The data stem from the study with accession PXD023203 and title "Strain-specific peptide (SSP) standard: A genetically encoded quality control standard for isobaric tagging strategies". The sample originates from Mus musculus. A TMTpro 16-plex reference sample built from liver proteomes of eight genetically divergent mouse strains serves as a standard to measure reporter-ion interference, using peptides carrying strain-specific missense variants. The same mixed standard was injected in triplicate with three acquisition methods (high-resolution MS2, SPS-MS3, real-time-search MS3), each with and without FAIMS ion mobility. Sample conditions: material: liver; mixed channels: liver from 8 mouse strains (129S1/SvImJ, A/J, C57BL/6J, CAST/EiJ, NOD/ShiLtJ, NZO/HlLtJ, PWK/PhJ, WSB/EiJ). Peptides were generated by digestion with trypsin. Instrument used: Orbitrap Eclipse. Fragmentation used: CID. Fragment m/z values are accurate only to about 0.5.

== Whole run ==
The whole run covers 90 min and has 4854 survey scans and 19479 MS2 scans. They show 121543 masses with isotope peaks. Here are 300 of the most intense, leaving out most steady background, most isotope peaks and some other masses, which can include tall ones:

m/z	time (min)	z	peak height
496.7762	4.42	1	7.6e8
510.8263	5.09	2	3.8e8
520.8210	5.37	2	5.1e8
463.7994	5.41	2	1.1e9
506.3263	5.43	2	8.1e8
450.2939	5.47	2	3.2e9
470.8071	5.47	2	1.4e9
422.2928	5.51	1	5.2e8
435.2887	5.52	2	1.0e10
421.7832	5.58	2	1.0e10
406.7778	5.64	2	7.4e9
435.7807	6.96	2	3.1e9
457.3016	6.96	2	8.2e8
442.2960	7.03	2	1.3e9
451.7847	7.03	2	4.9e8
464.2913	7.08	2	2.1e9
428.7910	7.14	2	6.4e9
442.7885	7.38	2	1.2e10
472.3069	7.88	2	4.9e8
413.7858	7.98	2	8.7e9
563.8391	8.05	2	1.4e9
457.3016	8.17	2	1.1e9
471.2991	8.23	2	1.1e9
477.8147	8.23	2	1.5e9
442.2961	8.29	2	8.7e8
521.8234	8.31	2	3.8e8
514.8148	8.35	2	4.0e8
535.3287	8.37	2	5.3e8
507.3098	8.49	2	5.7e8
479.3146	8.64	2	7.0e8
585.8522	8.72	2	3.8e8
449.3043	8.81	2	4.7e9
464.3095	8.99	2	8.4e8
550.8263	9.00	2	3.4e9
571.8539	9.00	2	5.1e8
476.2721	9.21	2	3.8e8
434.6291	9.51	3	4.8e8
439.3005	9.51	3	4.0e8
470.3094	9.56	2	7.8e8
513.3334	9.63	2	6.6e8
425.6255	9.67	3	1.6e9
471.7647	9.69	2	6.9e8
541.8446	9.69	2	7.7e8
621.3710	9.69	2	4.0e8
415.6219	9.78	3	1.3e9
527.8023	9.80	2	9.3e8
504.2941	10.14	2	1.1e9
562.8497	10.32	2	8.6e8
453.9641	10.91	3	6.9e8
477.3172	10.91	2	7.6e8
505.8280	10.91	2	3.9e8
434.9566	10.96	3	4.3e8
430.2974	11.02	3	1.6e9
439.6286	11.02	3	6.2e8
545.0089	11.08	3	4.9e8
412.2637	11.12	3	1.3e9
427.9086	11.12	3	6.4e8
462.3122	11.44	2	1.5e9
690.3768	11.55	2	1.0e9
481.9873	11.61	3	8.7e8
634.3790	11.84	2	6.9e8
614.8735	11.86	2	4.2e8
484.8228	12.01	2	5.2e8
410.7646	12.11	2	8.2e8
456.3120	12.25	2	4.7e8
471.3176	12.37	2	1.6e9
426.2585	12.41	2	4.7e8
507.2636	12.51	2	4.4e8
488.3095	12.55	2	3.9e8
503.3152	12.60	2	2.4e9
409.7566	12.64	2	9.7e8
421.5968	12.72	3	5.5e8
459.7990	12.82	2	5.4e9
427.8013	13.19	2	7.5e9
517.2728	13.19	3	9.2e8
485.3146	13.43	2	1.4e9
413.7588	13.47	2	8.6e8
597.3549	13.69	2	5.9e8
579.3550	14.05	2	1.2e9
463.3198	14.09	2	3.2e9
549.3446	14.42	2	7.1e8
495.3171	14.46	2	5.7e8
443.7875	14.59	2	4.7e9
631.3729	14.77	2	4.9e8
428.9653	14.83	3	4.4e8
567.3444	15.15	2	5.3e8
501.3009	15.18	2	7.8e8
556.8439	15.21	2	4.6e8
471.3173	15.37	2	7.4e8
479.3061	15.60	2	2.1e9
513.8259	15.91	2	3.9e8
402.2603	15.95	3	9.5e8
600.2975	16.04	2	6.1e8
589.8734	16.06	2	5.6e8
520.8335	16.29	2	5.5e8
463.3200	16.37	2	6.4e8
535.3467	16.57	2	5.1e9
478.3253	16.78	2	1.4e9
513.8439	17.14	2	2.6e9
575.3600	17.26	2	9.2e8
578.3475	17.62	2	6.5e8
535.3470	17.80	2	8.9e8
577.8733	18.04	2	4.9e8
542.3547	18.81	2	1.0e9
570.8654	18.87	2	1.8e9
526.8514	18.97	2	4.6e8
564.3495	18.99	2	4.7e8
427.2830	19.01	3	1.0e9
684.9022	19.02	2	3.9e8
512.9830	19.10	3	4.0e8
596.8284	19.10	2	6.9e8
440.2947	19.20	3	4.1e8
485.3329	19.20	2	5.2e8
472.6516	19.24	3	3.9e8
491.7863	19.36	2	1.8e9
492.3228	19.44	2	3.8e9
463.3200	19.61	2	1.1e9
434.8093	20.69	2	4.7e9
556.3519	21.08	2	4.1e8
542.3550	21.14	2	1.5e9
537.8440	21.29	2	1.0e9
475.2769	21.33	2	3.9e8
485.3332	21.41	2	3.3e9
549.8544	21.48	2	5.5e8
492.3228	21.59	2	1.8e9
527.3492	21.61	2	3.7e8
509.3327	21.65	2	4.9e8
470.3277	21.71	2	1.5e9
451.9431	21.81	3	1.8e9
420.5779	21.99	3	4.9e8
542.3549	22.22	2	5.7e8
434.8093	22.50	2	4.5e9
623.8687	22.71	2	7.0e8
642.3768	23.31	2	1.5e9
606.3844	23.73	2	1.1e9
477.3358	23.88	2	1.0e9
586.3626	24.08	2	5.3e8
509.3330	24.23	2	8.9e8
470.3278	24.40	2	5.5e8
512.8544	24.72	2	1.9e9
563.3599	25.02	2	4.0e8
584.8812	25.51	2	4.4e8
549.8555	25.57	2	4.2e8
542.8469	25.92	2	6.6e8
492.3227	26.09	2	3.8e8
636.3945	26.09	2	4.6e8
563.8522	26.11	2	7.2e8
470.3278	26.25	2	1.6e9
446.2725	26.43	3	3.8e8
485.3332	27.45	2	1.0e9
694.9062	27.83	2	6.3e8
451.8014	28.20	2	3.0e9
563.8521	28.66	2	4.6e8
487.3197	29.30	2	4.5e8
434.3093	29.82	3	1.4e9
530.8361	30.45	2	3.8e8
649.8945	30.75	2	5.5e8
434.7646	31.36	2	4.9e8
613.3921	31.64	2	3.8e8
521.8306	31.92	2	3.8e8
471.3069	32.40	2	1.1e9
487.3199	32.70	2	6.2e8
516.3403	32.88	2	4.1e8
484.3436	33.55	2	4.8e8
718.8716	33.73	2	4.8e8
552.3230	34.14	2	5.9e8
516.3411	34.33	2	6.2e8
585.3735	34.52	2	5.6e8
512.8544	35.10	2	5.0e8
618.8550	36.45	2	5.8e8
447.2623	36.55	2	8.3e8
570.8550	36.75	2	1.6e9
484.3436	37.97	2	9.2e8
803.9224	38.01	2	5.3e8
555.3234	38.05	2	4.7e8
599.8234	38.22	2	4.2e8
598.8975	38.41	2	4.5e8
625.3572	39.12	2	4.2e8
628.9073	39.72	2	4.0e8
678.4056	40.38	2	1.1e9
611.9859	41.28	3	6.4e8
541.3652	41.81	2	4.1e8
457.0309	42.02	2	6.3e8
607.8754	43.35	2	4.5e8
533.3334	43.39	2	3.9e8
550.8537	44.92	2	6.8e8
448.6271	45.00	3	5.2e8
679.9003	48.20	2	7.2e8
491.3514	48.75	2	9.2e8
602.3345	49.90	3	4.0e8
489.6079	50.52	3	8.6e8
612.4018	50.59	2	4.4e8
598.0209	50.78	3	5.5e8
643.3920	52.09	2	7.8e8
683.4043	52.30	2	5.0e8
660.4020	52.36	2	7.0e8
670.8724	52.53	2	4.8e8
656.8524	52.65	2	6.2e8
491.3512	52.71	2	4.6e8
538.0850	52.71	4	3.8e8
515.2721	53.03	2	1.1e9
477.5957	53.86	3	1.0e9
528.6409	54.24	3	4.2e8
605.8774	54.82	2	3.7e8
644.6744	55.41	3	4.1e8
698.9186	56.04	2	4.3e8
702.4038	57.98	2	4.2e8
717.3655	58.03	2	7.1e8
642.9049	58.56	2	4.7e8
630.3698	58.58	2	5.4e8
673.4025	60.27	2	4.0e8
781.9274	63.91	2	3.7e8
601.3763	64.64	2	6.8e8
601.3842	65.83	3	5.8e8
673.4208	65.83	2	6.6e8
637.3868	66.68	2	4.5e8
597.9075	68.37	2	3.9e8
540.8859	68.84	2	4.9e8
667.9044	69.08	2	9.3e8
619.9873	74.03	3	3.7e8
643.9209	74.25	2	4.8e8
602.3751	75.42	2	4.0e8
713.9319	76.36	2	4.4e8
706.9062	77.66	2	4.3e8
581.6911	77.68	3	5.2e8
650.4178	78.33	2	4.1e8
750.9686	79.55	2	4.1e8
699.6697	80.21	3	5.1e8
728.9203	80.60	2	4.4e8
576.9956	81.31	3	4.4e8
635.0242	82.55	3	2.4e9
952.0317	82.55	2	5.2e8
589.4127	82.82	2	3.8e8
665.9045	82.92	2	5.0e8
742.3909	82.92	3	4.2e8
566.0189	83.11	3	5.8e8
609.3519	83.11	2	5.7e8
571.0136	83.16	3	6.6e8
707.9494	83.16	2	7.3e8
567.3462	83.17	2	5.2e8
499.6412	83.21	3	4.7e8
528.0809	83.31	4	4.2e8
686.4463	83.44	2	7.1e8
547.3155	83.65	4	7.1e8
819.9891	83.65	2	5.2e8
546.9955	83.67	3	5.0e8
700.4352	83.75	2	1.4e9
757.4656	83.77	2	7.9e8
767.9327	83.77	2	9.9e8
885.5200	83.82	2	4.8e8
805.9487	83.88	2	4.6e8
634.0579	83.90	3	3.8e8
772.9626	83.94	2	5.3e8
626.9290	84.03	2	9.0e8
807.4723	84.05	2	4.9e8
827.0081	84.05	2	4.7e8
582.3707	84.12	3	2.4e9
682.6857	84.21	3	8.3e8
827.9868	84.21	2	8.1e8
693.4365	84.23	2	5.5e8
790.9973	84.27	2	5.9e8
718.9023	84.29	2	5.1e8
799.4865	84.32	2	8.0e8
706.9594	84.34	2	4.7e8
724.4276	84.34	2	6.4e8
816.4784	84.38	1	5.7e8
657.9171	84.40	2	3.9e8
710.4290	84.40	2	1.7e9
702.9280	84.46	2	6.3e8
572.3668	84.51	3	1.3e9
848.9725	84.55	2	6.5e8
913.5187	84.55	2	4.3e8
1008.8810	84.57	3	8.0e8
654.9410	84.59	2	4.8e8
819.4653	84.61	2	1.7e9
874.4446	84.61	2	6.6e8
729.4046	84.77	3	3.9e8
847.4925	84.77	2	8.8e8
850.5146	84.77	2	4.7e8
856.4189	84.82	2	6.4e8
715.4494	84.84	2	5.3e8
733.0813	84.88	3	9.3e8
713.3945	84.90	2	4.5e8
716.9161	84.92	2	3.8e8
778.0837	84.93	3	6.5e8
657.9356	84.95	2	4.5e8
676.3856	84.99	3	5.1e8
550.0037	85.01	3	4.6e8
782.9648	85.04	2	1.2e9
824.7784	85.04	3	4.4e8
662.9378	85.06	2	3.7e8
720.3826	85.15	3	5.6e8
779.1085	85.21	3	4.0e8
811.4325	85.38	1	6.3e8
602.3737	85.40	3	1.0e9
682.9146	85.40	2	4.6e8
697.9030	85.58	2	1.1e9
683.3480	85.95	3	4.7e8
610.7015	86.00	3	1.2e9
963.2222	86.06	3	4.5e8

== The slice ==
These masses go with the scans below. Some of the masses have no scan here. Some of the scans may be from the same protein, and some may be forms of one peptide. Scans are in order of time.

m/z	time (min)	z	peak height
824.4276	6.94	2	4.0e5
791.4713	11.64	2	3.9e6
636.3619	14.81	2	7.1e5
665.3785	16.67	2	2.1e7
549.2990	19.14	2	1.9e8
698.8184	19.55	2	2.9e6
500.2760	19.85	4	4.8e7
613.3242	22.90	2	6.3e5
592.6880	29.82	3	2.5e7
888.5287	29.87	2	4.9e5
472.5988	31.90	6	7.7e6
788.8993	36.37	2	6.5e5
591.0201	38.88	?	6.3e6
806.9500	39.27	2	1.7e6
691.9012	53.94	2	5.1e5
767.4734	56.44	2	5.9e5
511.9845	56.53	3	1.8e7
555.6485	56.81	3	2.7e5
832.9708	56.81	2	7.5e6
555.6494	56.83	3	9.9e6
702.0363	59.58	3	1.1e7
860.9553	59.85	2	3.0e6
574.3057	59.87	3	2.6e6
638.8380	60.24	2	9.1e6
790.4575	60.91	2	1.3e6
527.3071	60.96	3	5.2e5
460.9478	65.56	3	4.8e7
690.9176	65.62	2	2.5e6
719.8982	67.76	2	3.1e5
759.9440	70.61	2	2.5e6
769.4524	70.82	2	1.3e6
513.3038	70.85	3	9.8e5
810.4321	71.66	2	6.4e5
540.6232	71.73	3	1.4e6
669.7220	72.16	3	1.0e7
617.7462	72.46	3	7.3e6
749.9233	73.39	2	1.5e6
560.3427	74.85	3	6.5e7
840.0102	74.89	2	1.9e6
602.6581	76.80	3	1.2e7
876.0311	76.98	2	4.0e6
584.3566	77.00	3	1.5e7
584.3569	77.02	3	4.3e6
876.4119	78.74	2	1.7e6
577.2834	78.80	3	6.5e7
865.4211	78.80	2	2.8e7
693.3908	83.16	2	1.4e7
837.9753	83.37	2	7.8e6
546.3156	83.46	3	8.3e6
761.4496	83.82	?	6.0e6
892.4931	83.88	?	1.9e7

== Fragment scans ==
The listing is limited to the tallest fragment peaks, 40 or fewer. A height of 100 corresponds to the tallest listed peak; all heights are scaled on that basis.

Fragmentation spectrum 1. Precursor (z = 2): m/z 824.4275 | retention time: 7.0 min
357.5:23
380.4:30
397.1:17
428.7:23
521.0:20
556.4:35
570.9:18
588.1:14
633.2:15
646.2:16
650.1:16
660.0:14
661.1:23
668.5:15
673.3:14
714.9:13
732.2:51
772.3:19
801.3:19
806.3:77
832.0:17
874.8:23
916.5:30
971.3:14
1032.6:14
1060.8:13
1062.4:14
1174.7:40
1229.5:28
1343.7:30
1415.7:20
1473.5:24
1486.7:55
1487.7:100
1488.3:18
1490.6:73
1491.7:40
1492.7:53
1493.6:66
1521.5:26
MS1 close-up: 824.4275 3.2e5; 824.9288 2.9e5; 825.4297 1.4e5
Top hit: [TMTpro]-GGNQASLQNGNAGR
Posterior probability: 90%
Assigned peaks: 588.1 y6, 633.2 a4, 661.1 b4, 732.2 b5, 801.3 b6-H2O, 916.5 y9, 1174.7 b9, 1229.5 y12, 1473.5 b13

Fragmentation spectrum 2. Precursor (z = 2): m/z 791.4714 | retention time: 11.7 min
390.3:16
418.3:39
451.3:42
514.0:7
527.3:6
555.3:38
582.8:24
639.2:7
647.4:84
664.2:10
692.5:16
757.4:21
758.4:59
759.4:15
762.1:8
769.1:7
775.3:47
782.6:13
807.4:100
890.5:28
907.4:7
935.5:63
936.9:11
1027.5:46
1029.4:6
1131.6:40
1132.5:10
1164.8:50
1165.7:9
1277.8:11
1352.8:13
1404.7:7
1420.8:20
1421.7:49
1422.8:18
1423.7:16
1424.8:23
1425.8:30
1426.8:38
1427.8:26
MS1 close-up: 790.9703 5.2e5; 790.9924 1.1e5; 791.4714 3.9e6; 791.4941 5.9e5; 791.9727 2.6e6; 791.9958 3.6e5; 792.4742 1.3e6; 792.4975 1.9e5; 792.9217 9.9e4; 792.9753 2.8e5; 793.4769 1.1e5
Top hit: [TMTpro]-IHHDQPVK[TMTpro]
Posterior probability: 99%
Assigned peaks: 390.3 a1, 418.3 b1, 451.3 y1, 527.3 a2, 555.3 b2, 582.8 y7++, 647.4 y3, 664.2 a3, 692.5 b3, 757.4 y4-H2O, 758.4 y4-NH3, 759.4 y4-NH3 M+1, 775.3 y4, 782.6 parent-H2O++, 807.4 b4, 890.5 y5, 907.4 a5, 935.5 b5, 1027.5 y6, 1131.6 b7, 1132.5 b7 M+1, 1164.8 y7, 1165.7 y7 M+1

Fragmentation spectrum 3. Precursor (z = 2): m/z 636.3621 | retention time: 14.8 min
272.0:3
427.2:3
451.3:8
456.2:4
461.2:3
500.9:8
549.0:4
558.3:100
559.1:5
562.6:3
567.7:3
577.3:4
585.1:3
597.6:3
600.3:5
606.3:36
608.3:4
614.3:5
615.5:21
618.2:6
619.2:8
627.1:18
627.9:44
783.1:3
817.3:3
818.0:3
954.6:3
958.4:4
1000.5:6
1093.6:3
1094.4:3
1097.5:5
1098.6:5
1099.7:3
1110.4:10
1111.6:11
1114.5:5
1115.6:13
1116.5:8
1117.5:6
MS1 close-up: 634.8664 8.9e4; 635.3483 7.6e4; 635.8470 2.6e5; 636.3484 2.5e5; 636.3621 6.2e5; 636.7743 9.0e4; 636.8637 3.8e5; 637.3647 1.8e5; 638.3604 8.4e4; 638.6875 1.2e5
Top hit: [TMTpro]-GVYGYRPR
Posterior probability: 80%
Alternatives: something unlisted (20%)
Assigned peaks: 272.0 y2, 461.2 b2, 606.3 b3-H2O, 627.1 parent-H2O++, 1000.5 b6, 1097.5 b7

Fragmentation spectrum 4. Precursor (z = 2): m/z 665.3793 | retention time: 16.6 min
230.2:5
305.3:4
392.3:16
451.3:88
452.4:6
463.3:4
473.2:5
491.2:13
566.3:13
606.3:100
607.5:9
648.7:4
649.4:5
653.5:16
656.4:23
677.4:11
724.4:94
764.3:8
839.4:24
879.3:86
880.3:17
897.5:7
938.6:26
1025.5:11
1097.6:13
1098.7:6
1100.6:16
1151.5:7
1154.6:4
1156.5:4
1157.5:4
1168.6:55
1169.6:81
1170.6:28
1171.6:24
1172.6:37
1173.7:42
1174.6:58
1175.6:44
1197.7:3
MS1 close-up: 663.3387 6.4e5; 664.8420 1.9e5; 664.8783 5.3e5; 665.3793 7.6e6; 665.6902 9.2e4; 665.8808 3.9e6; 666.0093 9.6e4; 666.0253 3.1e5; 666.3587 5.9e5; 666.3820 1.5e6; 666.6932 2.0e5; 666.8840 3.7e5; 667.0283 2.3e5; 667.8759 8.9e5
Top hit: [TMTpro]-SVDASDK[TMTpro]
Posterior probability: 99%
Assigned peaks: 392.3 b1, 451.3 y1, 452.4 y1 M+1, 463.3 a2, 473.2 b2-H2O, 491.2 b2, 566.3 y2, 606.3 b3, 607.5 b3 M+1, 649.4 a4, 653.5 y3, 656.4 parent-H2O++, 677.4 b4, 724.4 y4, 764.3 b5, 839.4 y5, 879.3 b6, 880.3 b6 M+1, 938.6 y6

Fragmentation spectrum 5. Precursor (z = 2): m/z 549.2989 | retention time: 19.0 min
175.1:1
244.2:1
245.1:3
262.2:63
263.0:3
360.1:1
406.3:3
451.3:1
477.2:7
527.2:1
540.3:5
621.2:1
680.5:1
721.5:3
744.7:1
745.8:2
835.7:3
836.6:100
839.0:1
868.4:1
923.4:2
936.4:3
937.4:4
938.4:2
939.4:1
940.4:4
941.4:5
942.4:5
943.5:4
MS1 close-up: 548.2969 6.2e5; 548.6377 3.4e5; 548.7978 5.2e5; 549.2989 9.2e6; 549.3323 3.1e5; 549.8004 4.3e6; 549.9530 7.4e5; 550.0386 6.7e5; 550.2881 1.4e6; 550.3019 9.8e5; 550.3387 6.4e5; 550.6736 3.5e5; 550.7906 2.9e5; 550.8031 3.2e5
Top hit: [TMTpro]-TAPFDSR
Posterior probability: 99%
Assigned peaks: 175.1 y1, 245.1 y2-NH3, 262.2 y2, 406.3 b1, 477.2 b2, 540.3 parent-H2O++, 721.5 b4, 836.6 b5

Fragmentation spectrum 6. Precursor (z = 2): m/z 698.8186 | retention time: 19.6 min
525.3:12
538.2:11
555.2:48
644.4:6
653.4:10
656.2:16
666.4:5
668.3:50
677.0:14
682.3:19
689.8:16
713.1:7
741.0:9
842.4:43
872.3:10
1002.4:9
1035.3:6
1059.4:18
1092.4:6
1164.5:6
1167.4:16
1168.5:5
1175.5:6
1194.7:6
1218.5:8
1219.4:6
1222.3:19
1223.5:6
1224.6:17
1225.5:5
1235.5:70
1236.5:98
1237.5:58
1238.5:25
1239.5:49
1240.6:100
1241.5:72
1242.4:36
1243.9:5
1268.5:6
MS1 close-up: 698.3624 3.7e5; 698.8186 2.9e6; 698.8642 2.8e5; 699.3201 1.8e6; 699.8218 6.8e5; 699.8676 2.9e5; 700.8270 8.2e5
Top hit: [TMTpro]-GYMGEC[Carbamidomethyl]GYR
Posterior probability: 99%
Assigned peaks: 525.3 b2, 538.2 y4-NH3, 555.2 y4, 656.2 b3, 689.8 parent-H2O++, 842.4 b5, 872.3 y7, 1002.4 b6, 1035.3 y8, 1059.4 b7

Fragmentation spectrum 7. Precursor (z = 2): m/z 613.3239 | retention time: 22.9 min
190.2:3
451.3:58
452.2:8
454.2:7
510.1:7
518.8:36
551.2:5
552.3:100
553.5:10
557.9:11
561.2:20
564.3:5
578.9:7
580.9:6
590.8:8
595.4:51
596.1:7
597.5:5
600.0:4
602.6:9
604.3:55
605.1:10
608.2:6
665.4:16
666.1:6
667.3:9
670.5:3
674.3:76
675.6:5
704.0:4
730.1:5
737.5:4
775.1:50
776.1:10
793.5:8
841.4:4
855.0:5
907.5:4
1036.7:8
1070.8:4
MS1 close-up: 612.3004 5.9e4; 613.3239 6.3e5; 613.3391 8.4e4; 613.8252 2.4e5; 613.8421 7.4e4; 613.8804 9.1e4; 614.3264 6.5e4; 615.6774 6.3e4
Top hit: [Acetyl]-M[Oxidation]ENQLTK[TMTpro]
Posterior probability: 99%
Assigned peaks: 190.2 b1, 451.3 y1, 452.2 y1 M+1, 454.2 y5++, 518.8 y6++, 552.3 y2, 553.5 y2 M+1, 561.2 b4, 604.3 parent-H2O++, 665.4 y3, 674.3 b5, 775.1 b6, 776.1 b6 M+1, 793.5 y4, 907.5 y5, 1036.7 y6

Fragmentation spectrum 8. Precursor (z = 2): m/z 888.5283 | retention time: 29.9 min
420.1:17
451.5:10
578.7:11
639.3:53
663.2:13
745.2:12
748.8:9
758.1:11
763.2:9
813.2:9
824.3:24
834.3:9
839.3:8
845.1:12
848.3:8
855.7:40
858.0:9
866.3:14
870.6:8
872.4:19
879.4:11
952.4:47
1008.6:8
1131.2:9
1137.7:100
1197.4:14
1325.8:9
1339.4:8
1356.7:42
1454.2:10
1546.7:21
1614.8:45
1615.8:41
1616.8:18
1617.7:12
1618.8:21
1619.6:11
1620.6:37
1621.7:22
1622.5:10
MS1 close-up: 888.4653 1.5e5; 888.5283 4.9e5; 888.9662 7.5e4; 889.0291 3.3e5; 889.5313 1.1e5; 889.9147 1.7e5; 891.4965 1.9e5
Top hit: [TMTpro]-SK[TMTpro]PTDGMK[TMTpro]
Posterior probability: 90%
Assigned peaks: 451.5 y1, 639.3 y3, 824.3 b2, 855.7 y5, 879.4 parent-H2O++, 952.4 y6, 1137.7 b5, 1325.8 b7

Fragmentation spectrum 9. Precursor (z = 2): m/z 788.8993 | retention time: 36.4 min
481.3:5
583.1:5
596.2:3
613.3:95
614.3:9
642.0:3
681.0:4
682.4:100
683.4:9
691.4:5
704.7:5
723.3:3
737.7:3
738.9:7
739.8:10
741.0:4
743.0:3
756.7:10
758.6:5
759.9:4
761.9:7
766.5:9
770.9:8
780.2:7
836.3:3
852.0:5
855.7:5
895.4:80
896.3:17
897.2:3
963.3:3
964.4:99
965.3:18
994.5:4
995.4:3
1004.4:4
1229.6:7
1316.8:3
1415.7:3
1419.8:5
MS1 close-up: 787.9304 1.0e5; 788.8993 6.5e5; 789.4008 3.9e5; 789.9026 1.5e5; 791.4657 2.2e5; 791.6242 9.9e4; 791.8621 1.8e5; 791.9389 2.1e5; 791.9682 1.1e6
Top hit: [TMTpro]-DYVPGQPPASQN
Posterior probability: 99%
Assigned peaks: 583.1 b2, 596.2 y6-NH3, 613.3 y6, 614.3 y6 M+1, 682.4 b3, 683.4 b3 M+1, 723.3 y7-H2O, 836.3 b5, 895.4 y9, 896.3 y9 M+1, 964.4 b6, 965.3 b6 M+1, 994.5 y10, 1229.6 b9

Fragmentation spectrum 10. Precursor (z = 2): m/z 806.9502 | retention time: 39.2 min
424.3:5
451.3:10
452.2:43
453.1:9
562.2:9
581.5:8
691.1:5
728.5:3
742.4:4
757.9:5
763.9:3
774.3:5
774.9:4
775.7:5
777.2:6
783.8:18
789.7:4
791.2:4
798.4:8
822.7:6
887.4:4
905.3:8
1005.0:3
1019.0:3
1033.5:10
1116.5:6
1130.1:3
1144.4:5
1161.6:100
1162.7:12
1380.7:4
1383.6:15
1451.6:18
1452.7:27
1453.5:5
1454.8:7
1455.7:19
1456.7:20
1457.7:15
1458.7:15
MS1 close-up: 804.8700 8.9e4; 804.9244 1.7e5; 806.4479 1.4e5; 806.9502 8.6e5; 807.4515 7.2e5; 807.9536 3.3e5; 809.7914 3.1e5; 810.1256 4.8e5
Top hit: [TMTpro]-FPNQNQT[Formyl]K[TMTpro]
Posterior probability: 90%
Assigned peaks: 424.3 a1, 451.3 y1, 452.2 b1, 453.1 b1 M+1, 562.2 y2-H2O, 581.5 y7++, 774.3 b4-NH3, 887.4 b5-H2O, 905.3 b5, 1033.5 b6, 1161.6 y7

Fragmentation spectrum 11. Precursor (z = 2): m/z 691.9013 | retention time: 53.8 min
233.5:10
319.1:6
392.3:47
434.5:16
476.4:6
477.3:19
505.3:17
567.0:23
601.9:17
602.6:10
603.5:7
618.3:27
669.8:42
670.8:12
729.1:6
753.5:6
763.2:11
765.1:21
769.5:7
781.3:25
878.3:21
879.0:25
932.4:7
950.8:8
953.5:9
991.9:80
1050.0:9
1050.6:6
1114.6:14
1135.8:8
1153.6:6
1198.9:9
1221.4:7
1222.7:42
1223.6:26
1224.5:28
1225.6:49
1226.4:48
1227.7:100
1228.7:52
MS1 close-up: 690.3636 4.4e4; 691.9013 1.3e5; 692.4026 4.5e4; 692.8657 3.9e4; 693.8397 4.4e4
Top hit: [TMTpro]-SILYPATTGR
Posterior probability: 99%
Assigned peaks: 392.3 b1, 477.3 a2, 505.3 b2 or y5, 618.3 b3, 753.5 a4, 763.2 b4-H2O, 765.1 y7, 781.3 b4, 878.3 y8 or b5, 1050.6 b7

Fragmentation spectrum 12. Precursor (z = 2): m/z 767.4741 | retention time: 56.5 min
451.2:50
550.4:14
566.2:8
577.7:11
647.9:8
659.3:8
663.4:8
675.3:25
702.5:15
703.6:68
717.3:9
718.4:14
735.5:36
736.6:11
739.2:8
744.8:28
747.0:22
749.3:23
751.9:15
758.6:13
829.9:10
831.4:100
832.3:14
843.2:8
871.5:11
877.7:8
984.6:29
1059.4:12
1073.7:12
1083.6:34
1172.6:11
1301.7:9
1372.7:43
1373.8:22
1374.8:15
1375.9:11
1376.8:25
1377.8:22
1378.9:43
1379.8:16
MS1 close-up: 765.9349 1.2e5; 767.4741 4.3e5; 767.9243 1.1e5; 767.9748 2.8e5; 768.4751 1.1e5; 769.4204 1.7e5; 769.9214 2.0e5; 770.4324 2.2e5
Top hit: [TMTpro]-GFGHPALVK[TMTpro]
Posterior probability: 99%
Assigned peaks: 451.2 y1, 550.4 y2, 566.2 b3, 663.4 y3, 703.6 b4, 758.6 parent-H2O++, 831.4 y5, 832.3 y5 M+1, 871.5 b6, 984.6 b7, 1083.6 b8, 1172.6 y8

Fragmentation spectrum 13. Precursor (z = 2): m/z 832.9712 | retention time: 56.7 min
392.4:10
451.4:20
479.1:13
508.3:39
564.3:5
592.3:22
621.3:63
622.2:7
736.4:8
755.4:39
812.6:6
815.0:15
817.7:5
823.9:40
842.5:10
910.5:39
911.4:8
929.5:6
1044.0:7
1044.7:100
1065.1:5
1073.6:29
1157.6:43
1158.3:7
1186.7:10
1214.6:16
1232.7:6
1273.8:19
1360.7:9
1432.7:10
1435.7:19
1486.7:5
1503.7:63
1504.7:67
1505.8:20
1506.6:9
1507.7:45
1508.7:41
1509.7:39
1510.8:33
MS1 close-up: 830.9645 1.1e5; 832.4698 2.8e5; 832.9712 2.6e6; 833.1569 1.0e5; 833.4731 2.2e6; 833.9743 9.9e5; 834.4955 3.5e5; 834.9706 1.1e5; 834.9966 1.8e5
Top hit: [TMTpro]-SSLYSSDIGK[TMTpro]
Posterior probability: 99%
Assigned peaks: 392.4 b1, 451.4 y1 or a2, 479.1 b2, 508.3 y2, 564.3 a3, 592.3 b3, 621.3 y3, 622.2 y3 M+1, 736.4 y4, 755.4 b4, 823.9 parent-H2O++, 842.5 b5, 910.5 y6, 929.5 b6, 1044.7 b7, 1073.6 y7, 1157.6 b8, 1186.7 y8, 1214.6 b9, 1273.8 y9

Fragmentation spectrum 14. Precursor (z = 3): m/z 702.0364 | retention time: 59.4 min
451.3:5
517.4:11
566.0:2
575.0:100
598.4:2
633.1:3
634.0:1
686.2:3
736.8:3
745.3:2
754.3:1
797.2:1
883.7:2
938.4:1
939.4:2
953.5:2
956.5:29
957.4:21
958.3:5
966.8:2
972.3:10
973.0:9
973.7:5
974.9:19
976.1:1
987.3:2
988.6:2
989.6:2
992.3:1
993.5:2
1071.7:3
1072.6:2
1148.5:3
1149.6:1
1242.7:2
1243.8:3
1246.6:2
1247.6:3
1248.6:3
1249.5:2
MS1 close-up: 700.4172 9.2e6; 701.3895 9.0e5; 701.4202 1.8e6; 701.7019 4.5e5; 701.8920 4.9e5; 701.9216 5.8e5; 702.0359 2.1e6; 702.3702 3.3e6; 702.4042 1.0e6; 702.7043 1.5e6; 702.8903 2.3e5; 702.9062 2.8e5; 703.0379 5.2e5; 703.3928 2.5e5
Top hit: [TMTpro]-AAADREDDPNFFK[TMTpro]
Posterior probability: 99%
Assigned peaks: 451.3 y1, 517.4 b7++, 566.0 b8-H2O++, 575.0 b8++, 736.8 y9++, 956.5 y5, 957.4 y5 M+1, 1071.7 y6, 1072.6 y6 M+1, 1148.5 b8, 1149.6 b8 M+1

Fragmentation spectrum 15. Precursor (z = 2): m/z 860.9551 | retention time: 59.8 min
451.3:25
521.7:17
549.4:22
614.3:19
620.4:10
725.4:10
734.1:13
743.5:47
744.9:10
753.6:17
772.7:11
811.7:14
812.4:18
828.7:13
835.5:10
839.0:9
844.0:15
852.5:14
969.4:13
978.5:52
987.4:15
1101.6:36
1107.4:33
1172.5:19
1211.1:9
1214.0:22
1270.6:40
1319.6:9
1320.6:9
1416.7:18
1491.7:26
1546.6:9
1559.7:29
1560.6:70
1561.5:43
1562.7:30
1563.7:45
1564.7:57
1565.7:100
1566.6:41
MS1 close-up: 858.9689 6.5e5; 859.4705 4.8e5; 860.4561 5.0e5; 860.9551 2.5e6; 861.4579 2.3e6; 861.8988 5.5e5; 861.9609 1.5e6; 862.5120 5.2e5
Top hit: [TMTpro]-PFANEDEYK[TMTpro]
Posterior probability: 99%
Assigned peaks: 451.3 y1, 549.4 b2, 614.3 y2, 620.4 b3, 725.4 y3-H2O, 743.5 y3, 969.4 y5-H2O, 978.5 b6, 987.4 y5, 1101.6 y6, 1107.4 b7, 1172.5 y7, 1270.6 b8, 1319.6 y8, 1320.6 y8 M+1

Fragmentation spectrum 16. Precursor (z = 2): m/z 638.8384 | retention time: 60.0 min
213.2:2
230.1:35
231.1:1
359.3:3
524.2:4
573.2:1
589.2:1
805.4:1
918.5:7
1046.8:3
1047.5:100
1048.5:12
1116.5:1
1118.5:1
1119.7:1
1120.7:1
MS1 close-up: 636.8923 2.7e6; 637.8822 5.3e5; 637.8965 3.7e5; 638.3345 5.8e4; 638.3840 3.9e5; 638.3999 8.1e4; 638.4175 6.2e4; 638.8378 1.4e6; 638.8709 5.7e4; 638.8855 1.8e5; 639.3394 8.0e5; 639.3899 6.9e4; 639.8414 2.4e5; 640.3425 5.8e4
Top hit: [TMTpro]-GNLTDLEPN
Posterior probability: 99%
Assigned peaks: 213.2 y2-NH3, 230.1 y2, 359.3 y3, 805.4 b5, 918.5 b6, 1047.5 b7, 1048.5 b7 M+1

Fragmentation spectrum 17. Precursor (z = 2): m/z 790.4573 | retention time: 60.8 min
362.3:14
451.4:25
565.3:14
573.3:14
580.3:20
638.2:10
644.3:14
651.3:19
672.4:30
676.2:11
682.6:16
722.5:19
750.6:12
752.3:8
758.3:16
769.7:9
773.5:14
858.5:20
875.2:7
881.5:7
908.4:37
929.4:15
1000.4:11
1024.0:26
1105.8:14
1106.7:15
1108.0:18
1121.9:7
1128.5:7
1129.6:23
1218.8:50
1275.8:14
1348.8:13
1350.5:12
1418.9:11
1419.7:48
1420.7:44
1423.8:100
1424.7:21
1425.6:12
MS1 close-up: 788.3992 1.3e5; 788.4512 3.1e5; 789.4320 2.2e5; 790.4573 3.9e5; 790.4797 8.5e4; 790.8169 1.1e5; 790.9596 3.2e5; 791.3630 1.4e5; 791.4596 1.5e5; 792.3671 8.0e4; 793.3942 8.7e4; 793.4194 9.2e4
Top hit: [TMTpro]-GPGGVWAAEK[TMTpro]
Posterior probability: 99%
Assigned peaks: 362.3 b1, 451.4 y1, 573.3 b4, 580.3 y2, 651.3 y3, 672.4 b5, 722.5 y4, 858.5 b6, 908.4 y5, 929.4 b7, 1000.4 b8, 1129.6 b9, 1218.8 y9

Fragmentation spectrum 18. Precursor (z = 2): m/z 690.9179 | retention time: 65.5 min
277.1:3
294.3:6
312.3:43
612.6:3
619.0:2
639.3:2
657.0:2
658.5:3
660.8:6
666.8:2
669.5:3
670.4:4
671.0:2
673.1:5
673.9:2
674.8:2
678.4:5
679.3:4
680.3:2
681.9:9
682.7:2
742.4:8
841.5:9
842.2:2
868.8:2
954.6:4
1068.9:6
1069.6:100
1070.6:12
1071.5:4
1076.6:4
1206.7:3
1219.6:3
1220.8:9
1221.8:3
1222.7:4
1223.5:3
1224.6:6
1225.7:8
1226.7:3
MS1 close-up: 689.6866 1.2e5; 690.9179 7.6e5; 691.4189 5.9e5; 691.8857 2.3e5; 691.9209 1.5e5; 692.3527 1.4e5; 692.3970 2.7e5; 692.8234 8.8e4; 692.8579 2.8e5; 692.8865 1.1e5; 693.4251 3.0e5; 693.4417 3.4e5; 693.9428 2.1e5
Top hit: [TMTpro]-PGGLLVIDHR
Posterior probability: 98%
Assigned peaks: 312.3 y2, 639.3 y5, 681.9 parent-H2O++, 742.4 b5, 841.5 b6, 954.6 b7, 1069.6 b8, 1070.6 b8 M+1, 1206.7 b9

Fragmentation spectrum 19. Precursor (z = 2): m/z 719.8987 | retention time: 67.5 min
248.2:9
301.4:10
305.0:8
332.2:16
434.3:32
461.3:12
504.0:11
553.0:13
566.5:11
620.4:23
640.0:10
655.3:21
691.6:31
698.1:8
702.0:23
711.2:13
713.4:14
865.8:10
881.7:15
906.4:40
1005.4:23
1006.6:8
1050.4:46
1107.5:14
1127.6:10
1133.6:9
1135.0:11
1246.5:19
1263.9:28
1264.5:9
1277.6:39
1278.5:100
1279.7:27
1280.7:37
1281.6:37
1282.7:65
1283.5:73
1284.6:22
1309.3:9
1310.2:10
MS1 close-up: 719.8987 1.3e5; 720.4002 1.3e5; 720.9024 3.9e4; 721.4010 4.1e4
Top hit: [TMTpro]-EVSVMAETIR
Posterior probability: 98%
Assigned peaks: 434.3 b1, 620.4 b3, 906.4 y8, 1005.4 y9, 1006.6 y9 M+1, 1050.4 b7, 1133.6 b8-H2O, 1246.5 b9-H2O, 1264.5 b9

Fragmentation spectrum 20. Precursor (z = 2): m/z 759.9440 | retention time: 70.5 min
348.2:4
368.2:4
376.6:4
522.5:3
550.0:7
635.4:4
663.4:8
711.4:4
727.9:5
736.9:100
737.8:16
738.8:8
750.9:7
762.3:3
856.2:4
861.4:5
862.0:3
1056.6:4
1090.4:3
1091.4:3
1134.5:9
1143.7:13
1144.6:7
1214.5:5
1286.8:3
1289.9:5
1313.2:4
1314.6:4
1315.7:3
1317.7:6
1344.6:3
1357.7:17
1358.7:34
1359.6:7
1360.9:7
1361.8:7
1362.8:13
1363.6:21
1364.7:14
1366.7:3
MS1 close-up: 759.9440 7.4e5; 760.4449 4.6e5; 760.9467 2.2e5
Top hit: [TMTpro]-ASSIVVS[Formyl]GTPIR
Posterior probability: 50%
Alternatives: [TMTpro]-ASSIVVSGT[Formyl]PIR (40%)
Assigned peaks (first sequence): 348.2 a1, 368.2 y3-NH3, 550.0 b3, 635.4 a4, 663.4 b4, 750.9 parent-H2O++, 762.3 b5, 856.2 y8, 861.4 b6, 1056.6 y10, 1134.5 b9, 1143.7 y11, 1144.6 y11 M+1, 1344.6 b11

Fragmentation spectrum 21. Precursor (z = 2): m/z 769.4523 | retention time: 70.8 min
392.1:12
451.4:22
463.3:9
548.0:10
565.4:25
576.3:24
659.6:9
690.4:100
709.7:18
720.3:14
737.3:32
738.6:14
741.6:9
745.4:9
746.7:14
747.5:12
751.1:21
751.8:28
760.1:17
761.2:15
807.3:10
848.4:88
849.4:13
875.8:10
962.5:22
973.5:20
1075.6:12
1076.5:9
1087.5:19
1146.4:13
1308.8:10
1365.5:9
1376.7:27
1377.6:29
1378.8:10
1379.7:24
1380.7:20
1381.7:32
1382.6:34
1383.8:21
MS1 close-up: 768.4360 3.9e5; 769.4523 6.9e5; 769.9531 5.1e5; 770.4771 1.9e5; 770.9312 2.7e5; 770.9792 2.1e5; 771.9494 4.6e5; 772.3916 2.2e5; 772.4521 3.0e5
Top hit: [TMTpro]-SALNPWNK[TMTpro]
Posterior probability: 99%
Assigned peaks: 392.1 b1, 451.4 y1, 463.3 b2, 565.4 y2, 576.3 b3, 690.4 b4, 848.4 y4, 849.4 y4 M+1, 962.5 y5, 973.5 b6, 1075.6 y6, 1076.5 y6 M+1, 1087.5 b7, 1146.4 y7

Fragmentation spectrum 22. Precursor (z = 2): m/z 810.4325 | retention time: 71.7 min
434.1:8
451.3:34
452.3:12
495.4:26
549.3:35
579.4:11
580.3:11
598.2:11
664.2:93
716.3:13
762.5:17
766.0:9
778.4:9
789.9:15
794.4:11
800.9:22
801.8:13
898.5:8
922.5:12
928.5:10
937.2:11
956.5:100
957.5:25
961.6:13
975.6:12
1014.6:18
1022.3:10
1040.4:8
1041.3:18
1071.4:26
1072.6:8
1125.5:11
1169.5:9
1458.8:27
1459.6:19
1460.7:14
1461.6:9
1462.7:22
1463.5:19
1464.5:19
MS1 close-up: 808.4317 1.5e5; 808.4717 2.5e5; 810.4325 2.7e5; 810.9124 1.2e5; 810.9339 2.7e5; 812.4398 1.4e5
Relative to scan 14, this peptide measures about 484.24 Da lighter. The peaks in common include scan 14's y1, y5 and y6. Shifted by that mass: that scan's b8 to 664.2 (b3 here).
Top hit: [TMTpro]-EDDPNFFK[TMTpro]
Posterior probability: 95%
Assigned peaks: 434.1 b1, 451.3 y1, 452.3 y1 M+1, 549.3 b2, 598.2 y2, 664.2 b3, 956.5 y5, 957.5 y5 M+1, 1022.3 b6, 1071.4 y6, 1072.6 y6 M+1, 1169.5 b7

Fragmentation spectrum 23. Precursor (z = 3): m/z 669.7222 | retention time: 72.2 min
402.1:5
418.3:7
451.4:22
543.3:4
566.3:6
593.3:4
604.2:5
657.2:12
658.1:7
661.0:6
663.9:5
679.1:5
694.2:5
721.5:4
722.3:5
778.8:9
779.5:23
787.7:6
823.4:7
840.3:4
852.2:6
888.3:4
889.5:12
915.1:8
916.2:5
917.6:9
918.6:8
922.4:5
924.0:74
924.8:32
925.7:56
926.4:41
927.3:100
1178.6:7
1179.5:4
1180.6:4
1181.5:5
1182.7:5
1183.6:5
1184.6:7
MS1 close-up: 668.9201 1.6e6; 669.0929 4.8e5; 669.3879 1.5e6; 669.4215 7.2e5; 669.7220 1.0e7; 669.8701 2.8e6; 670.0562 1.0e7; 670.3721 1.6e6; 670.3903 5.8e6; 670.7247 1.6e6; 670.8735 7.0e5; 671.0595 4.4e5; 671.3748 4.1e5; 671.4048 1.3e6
Top hit: [TMTpro]-IVREPWVEQDK[TMTpro]
Posterior probability: 90%
Assigned peaks: 418.3 b1, 451.4 y1, 543.3 b6++, 566.3 y2, 657.2 b8++, 721.5 b9++, 778.8 b10++, 823.4 y4, 922.4 y5, 1184.6 b7

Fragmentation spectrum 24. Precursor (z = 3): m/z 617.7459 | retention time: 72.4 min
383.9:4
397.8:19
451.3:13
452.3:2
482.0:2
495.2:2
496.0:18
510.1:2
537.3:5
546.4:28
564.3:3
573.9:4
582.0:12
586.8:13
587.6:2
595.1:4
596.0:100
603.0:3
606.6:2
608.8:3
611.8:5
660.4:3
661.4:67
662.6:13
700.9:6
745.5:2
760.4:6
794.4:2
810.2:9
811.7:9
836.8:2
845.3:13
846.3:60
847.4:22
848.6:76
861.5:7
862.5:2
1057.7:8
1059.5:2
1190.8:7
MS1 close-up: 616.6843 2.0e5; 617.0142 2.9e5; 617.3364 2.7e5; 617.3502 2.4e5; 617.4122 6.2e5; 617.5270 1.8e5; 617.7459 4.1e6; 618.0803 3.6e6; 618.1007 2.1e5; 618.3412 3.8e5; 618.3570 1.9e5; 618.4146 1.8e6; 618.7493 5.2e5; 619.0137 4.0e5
Top hit: [TMTpro]-GK[TMTpro]PVTVPLK[TMTpro]
Posterior probability: 99%
Assigned peaks: 397.8 b2++, 451.3 y1, 452.3 y1 M+1, 496.0 b4++, 537.3 b5-H2O++, 546.4 b5++ or y2-H2O, 564.3 y2, 586.8 b6-H2O++, 596.0 b6++, 611.8 parent-H2O+++, 661.4 y3, 662.6 y3 M+1, 700.9 b8++, 745.5 y8++, 760.4 y4, 794.4 b2, 861.5 y5, 862.5 y5 M+1, 1057.7 y7, 1190.8 b6

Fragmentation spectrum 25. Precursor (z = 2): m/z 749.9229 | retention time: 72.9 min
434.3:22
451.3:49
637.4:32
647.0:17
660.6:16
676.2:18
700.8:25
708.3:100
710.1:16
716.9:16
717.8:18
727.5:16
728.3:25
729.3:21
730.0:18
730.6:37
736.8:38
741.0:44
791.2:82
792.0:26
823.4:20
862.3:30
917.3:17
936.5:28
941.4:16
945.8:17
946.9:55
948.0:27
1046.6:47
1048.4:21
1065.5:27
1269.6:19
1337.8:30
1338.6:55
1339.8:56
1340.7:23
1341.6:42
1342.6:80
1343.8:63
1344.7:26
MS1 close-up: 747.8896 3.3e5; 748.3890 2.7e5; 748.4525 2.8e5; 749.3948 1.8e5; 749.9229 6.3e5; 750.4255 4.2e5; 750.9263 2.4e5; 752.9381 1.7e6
Top hit: [TMTpro]-EELDAWK[TMTpro]
Posterior probability: 99%
Assigned peaks: 434.3 b1, 451.3 y1, 637.4 y2, 676.2 b3, 708.3 y3, 741.0 parent-H2O++, 791.2 b4, 792.0 b4 M+1, 823.4 y4, 862.3 b5, 936.5 y5, 1048.4 b6, 1065.5 y6

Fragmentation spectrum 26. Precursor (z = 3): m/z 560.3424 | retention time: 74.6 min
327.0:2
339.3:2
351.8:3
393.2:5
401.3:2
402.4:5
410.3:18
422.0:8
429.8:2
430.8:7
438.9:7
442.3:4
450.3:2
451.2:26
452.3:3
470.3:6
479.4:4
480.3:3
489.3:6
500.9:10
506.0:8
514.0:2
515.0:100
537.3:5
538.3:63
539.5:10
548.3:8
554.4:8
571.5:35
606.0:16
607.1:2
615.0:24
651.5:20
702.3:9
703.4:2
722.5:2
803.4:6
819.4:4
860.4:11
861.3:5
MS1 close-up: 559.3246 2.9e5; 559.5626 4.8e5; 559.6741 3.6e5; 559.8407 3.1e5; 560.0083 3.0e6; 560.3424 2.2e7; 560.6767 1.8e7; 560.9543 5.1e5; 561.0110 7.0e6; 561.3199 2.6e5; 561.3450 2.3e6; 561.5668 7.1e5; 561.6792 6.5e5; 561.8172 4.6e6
Top hit: [TMTpro]-HLFTGPALSK[TMTpro]
Posterior probability: 99%
Assigned peaks: 351.8 b3++, 410.3 y5++, 430.8 b5++, 438.9 y6++, 442.3 b1, 451.2 y1, 452.3 y1 M+1, 479.4 b6++, 489.3 y7++, 506.0 b7-H2O++, 515.0 b7++, 537.3 b2-H2O, 538.3 y2, 539.5 y2 M+1, 571.5 b8++, 606.0 b9-H2O++, 615.0 b9++, 651.5 y3, 702.3 b3, 703.4 b3 M+1, 722.5 y4, 803.4 b4, 819.4 y5, 860.4 b5, 861.3 b5 M+1

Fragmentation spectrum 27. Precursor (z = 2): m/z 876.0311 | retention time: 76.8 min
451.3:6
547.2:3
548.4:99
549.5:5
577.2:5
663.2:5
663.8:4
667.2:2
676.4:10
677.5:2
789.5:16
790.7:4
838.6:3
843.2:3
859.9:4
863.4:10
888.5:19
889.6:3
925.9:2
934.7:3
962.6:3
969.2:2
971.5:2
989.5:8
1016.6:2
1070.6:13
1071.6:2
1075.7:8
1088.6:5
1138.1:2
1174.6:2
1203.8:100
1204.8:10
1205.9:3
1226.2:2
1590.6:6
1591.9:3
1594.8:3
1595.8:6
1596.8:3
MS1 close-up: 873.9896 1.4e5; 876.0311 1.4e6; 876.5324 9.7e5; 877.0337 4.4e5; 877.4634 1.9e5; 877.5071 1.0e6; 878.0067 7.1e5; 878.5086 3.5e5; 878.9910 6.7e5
Top hit: [TMTpro]-GSQVLVTVDPK[TMTpro]
Posterior probability: 99%
Assigned peaks: 451.3 y1, 548.4 y2, 577.2 b3, 663.2 y3, 676.4 b4, 677.5 b4 M+1, 789.5 b5, 790.7 b5 M+1, 863.4 y5, 888.5 b6, 889.6 b6 M+1, 962.6 y6, 971.5 b7-H2O, 989.5 b7, 1070.6 b8-H2O, 1075.7 y7, 1088.6 b8, 1174.6 y8, 1203.8 b9, 1204.8 b9 M+1

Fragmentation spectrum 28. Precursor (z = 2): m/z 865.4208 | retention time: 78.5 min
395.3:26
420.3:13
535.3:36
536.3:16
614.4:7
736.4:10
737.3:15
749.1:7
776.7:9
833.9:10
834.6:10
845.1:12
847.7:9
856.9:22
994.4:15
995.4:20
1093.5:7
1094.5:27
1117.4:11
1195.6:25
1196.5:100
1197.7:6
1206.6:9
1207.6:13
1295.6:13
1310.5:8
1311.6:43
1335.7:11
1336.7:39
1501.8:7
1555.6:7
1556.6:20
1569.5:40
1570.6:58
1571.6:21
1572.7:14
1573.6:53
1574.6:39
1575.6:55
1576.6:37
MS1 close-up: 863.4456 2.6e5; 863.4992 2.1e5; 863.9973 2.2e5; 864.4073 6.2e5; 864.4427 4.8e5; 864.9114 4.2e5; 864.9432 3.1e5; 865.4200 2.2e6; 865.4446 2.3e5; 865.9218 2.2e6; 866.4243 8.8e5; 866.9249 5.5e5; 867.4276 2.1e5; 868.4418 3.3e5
Top hit: [TMTpro]-DDGSWEVIEGYR
Posterior probability: 99%
Assigned peaks: 395.3 y3, 420.3 b1, 535.3 b2, 536.3 b2 M+1, 736.4 y6, 994.4 b6, 1093.5 b7, 1195.6 y10, 1206.6 b8, 1310.5 y11, 1335.7 b9, 1555.6 b11

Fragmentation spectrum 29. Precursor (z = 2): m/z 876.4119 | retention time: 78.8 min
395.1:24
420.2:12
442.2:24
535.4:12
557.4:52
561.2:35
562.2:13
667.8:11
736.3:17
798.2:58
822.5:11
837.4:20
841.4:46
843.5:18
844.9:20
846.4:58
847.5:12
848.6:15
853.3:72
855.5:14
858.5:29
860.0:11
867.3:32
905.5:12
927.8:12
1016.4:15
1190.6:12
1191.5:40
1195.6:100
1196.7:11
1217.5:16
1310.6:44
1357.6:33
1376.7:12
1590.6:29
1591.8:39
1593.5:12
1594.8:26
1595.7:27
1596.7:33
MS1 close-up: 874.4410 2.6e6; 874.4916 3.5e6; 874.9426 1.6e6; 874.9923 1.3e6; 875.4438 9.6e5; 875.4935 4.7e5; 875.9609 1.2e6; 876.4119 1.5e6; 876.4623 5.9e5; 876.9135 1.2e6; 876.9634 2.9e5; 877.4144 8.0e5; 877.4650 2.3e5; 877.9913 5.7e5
Top hit: [TMTpro]-DDGSWEVIEGYR plus a sodium ion in place of a proton (+21.982 Da), site not determined
Posterior probability: 40%
Alternatives: something unlisted (60%)
Assigned peaks: 395.1 y3, 420.2 b1, 535.4 b2, 736.3 y6, 837.4 a5, 867.3 parent-H2O++, 1016.4 b6, 1217.5 y10, 1357.6 b9

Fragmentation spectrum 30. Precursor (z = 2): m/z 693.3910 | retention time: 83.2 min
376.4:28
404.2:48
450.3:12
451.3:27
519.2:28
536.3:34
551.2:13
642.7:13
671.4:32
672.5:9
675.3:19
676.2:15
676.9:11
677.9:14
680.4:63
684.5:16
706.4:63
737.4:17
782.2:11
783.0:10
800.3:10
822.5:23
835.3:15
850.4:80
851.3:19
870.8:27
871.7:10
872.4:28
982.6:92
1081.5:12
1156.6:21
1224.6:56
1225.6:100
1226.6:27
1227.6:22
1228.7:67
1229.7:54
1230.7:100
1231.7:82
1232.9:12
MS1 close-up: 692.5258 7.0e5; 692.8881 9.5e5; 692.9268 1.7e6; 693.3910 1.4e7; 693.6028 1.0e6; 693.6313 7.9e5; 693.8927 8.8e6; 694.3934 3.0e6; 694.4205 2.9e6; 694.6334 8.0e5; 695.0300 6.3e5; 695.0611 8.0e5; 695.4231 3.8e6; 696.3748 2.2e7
Top hit: [TMTpro]-VFEGIPTYR
Posterior probability: 99%
Assigned peaks: 376.4 a1, 404.2 b1, 519.2 y4-NH3, 536.3 y4, 551.2 b2, 680.4 b3, 684.5 parent-H2O++, 706.4 y6, 737.4 b4, 822.5 a5, 835.3 y7, 850.4 b5, 851.3 b5 M+1, 982.6 y8

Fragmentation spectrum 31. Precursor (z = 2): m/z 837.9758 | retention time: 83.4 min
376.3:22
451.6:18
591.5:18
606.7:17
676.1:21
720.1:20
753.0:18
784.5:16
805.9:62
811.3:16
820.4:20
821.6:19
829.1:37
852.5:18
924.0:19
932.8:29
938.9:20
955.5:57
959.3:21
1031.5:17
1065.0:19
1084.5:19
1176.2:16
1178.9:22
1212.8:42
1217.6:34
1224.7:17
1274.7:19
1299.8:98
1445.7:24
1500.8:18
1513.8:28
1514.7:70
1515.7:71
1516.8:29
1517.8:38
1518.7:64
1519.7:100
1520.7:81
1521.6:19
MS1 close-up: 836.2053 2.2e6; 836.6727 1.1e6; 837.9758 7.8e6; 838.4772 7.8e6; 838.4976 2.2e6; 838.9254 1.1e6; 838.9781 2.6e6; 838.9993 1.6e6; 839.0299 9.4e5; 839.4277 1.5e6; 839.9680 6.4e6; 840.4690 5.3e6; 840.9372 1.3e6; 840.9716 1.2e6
Top hit: [TMTpro]-ASGAEGNNIVGLLR
Posterior probability: 99%
Assigned peaks: 376.3 b1, 591.5 b4, 606.7 y12++, 720.1 b5, 784.5 y7, 829.1 parent-H2O++, 955.5 y9, 1084.5 y10, 1212.8 y12, 1217.6 b10, 1274.7 b11, 1299.8 y13, 1500.8 b13

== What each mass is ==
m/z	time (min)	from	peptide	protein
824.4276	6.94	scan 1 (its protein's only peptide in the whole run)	[TMTpro]-GGNQASLQNGNAGR	Sod3 (rests on one peptide)
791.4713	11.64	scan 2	[TMTpro]-IHHDQPVK[TMTpro]	Ugt2a3 (or a close relative)
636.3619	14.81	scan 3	[TMTpro]-GVYGYRPR (uncertain)	Dhtkd1, if the peptide is right
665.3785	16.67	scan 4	[TMTpro]-SVDASDK[TMTpro]	Gnmt
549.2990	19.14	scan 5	[TMTpro]-TAPFDSR	Cox6b1
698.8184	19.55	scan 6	[TMTpro]-GYMGEC[Carbamidomethyl]GYR	Gpt2
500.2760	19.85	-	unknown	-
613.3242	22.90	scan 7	[Acetyl]-M[Oxidation]ENQLTK[TMTpro]	Crot
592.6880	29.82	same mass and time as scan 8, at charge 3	[TMTpro]-SK[TMTpro]PTDGMK[TMTpro]	Kyat3
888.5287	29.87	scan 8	[TMTpro]-SK[TMTpro]PTDGMK[TMTpro]	Kyat3
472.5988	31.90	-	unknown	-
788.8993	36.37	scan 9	[TMTpro]-DYVPGQPPASQN	Eprs1
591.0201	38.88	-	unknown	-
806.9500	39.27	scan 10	[TMTpro]-FPNQNQT[Formyl]K[TMTpro]	Cox6b1
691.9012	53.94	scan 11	[TMTpro]-SILYPATTGR	Prdx6
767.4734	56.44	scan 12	[TMTpro]-GFGHPALVK[TMTpro]	Kyat3
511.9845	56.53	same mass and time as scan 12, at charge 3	[TMTpro]-GFGHPALVK[TMTpro]	Kyat3
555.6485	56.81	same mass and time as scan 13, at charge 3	[TMTpro]-SSLYSSDIGK[TMTpro]	Dhtkd1
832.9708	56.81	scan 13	[TMTpro]-SSLYSSDIGK[TMTpro]	Dhtkd1
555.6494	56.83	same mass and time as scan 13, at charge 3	[TMTpro]-SSLYSSDIGK[TMTpro]	Dhtkd1
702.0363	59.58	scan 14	[TMTpro]-AAADREDDPNFFK[TMTpro]	Glud1
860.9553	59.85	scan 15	[TMTpro]-PFANEDEYK[TMTpro]	Crot
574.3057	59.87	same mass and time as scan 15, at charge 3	[TMTpro]-PFANEDEYK[TMTpro]	Crot
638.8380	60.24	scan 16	[TMTpro]-GNLTDLEPN	Hpd
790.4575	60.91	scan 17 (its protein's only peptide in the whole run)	[TMTpro]-GPGGVWAAEK[TMTpro]	Saa1 (or a close relative) (rests on one peptide)
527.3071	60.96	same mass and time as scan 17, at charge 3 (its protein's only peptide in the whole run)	[TMTpro]-GPGGVWAAEK[TMTpro]	Saa1 (or a close relative) (rests on one peptide)
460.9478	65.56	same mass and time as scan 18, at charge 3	[TMTpro]-PGGLLVIDHR	Gnmt
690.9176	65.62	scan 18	[TMTpro]-PGGLLVIDHR	Gnmt
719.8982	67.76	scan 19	[TMTpro]-EVSVMAETIR	Helz2
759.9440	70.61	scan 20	[TMTpro]-ASSIVVS[Formyl]GTPIR (site uncertain)	Fah
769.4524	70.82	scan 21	[TMTpro]-SALNPWNK[TMTpro]	Hpd
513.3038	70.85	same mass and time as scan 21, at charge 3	[TMTpro]-SALNPWNK[TMTpro]	Hpd
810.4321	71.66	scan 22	[TMTpro]-EDDPNFFK[TMTpro]	Glud1
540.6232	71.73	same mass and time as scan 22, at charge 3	[TMTpro]-EDDPNFFK[TMTpro]	Glud1
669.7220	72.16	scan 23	[TMTpro]-IVREPWVEQDK[TMTpro]	Hpd
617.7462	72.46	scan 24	[TMTpro]-GK[TMTpro]PVTVPLK[TMTpro]	Adhfe1
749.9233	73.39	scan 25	[TMTpro]-EELDAWK[TMTpro]	Vwa8
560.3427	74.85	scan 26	[TMTpro]-HLFTGPALSK[TMTpro]	Fah
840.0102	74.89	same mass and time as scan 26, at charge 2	[TMTpro]-HLFTGPALSK[TMTpro]	Fah
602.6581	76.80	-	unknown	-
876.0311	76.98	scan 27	[TMTpro]-GSQVLVTVDPK[TMTpro]	Pklr
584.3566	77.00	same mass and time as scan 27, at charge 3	[TMTpro]-GSQVLVTVDPK[TMTpro]	Pklr
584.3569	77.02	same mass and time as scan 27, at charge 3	[TMTpro]-GSQVLVTVDPK[TMTpro]	Pklr
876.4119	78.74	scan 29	[TMTpro]-DDGSWEVIEGYR and a sodium ion in place of a proton (+21.982 Da), position not fixed by the fragments (only a guess)	Glud1, if the peptide is right
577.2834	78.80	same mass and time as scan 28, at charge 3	[TMTpro]-DDGSWEVIEGYR	Glud1
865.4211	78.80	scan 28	[TMTpro]-DDGSWEVIEGYR	Glud1
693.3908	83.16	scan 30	[TMTpro]-VFEGIPTYR	Scarb1
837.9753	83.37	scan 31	[TMTpro]-ASGAEGNNIVGLLR	Gck
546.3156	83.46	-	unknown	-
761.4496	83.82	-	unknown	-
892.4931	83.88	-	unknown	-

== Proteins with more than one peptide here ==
- Scans 4 and 18: 2 peptides of Glycine N-methyltransferase (Gnmt, Q9QXF8). These scans cover residues 84-90 and 167-176 of its 293 residues.
- Scans 5 and 10: 2 peptides of Cytochrome c oxidase subunit 6B1 (Cox6b1, P56391). These scans cover residues 14-28 of its 86 residues.
- Scans 7 and 15: 2 peptides of Peroxisomal carnitine O-octanoyltransferase (Crot, Q9DC50). These scans cover residues 1-7 and 41-49 of its 612 residues.
- Scans 8 and 12: 2 peptides of Kynurenine--oxoglutarate transaminase 3 (Kyat3, Q71RI9). These scans cover residues 101-109 and 181-188 of its 455 residues.
- Scans 14, 22 and 28: 3 peptides of Glutamate dehydrogenase 1, mitochondrial (Glud1, P26443). These scans cover residues 56-68 and 125-136 of its 558 residues. Scan 29 may belong here too.
- Scans 16, 21 and 23: 3 peptides of 4-hydroxyphenylpyruvate dioxygenase (Hpd, P49429). These scans cover residues 73-80, 117-127 and 379-387 of its 393 residues.
- Scans 20 and 26: 2 peptides of Fumarylacetoacetase (Fah, P35505). These scans cover residues 48-57 and 163-174 of its 419 residues.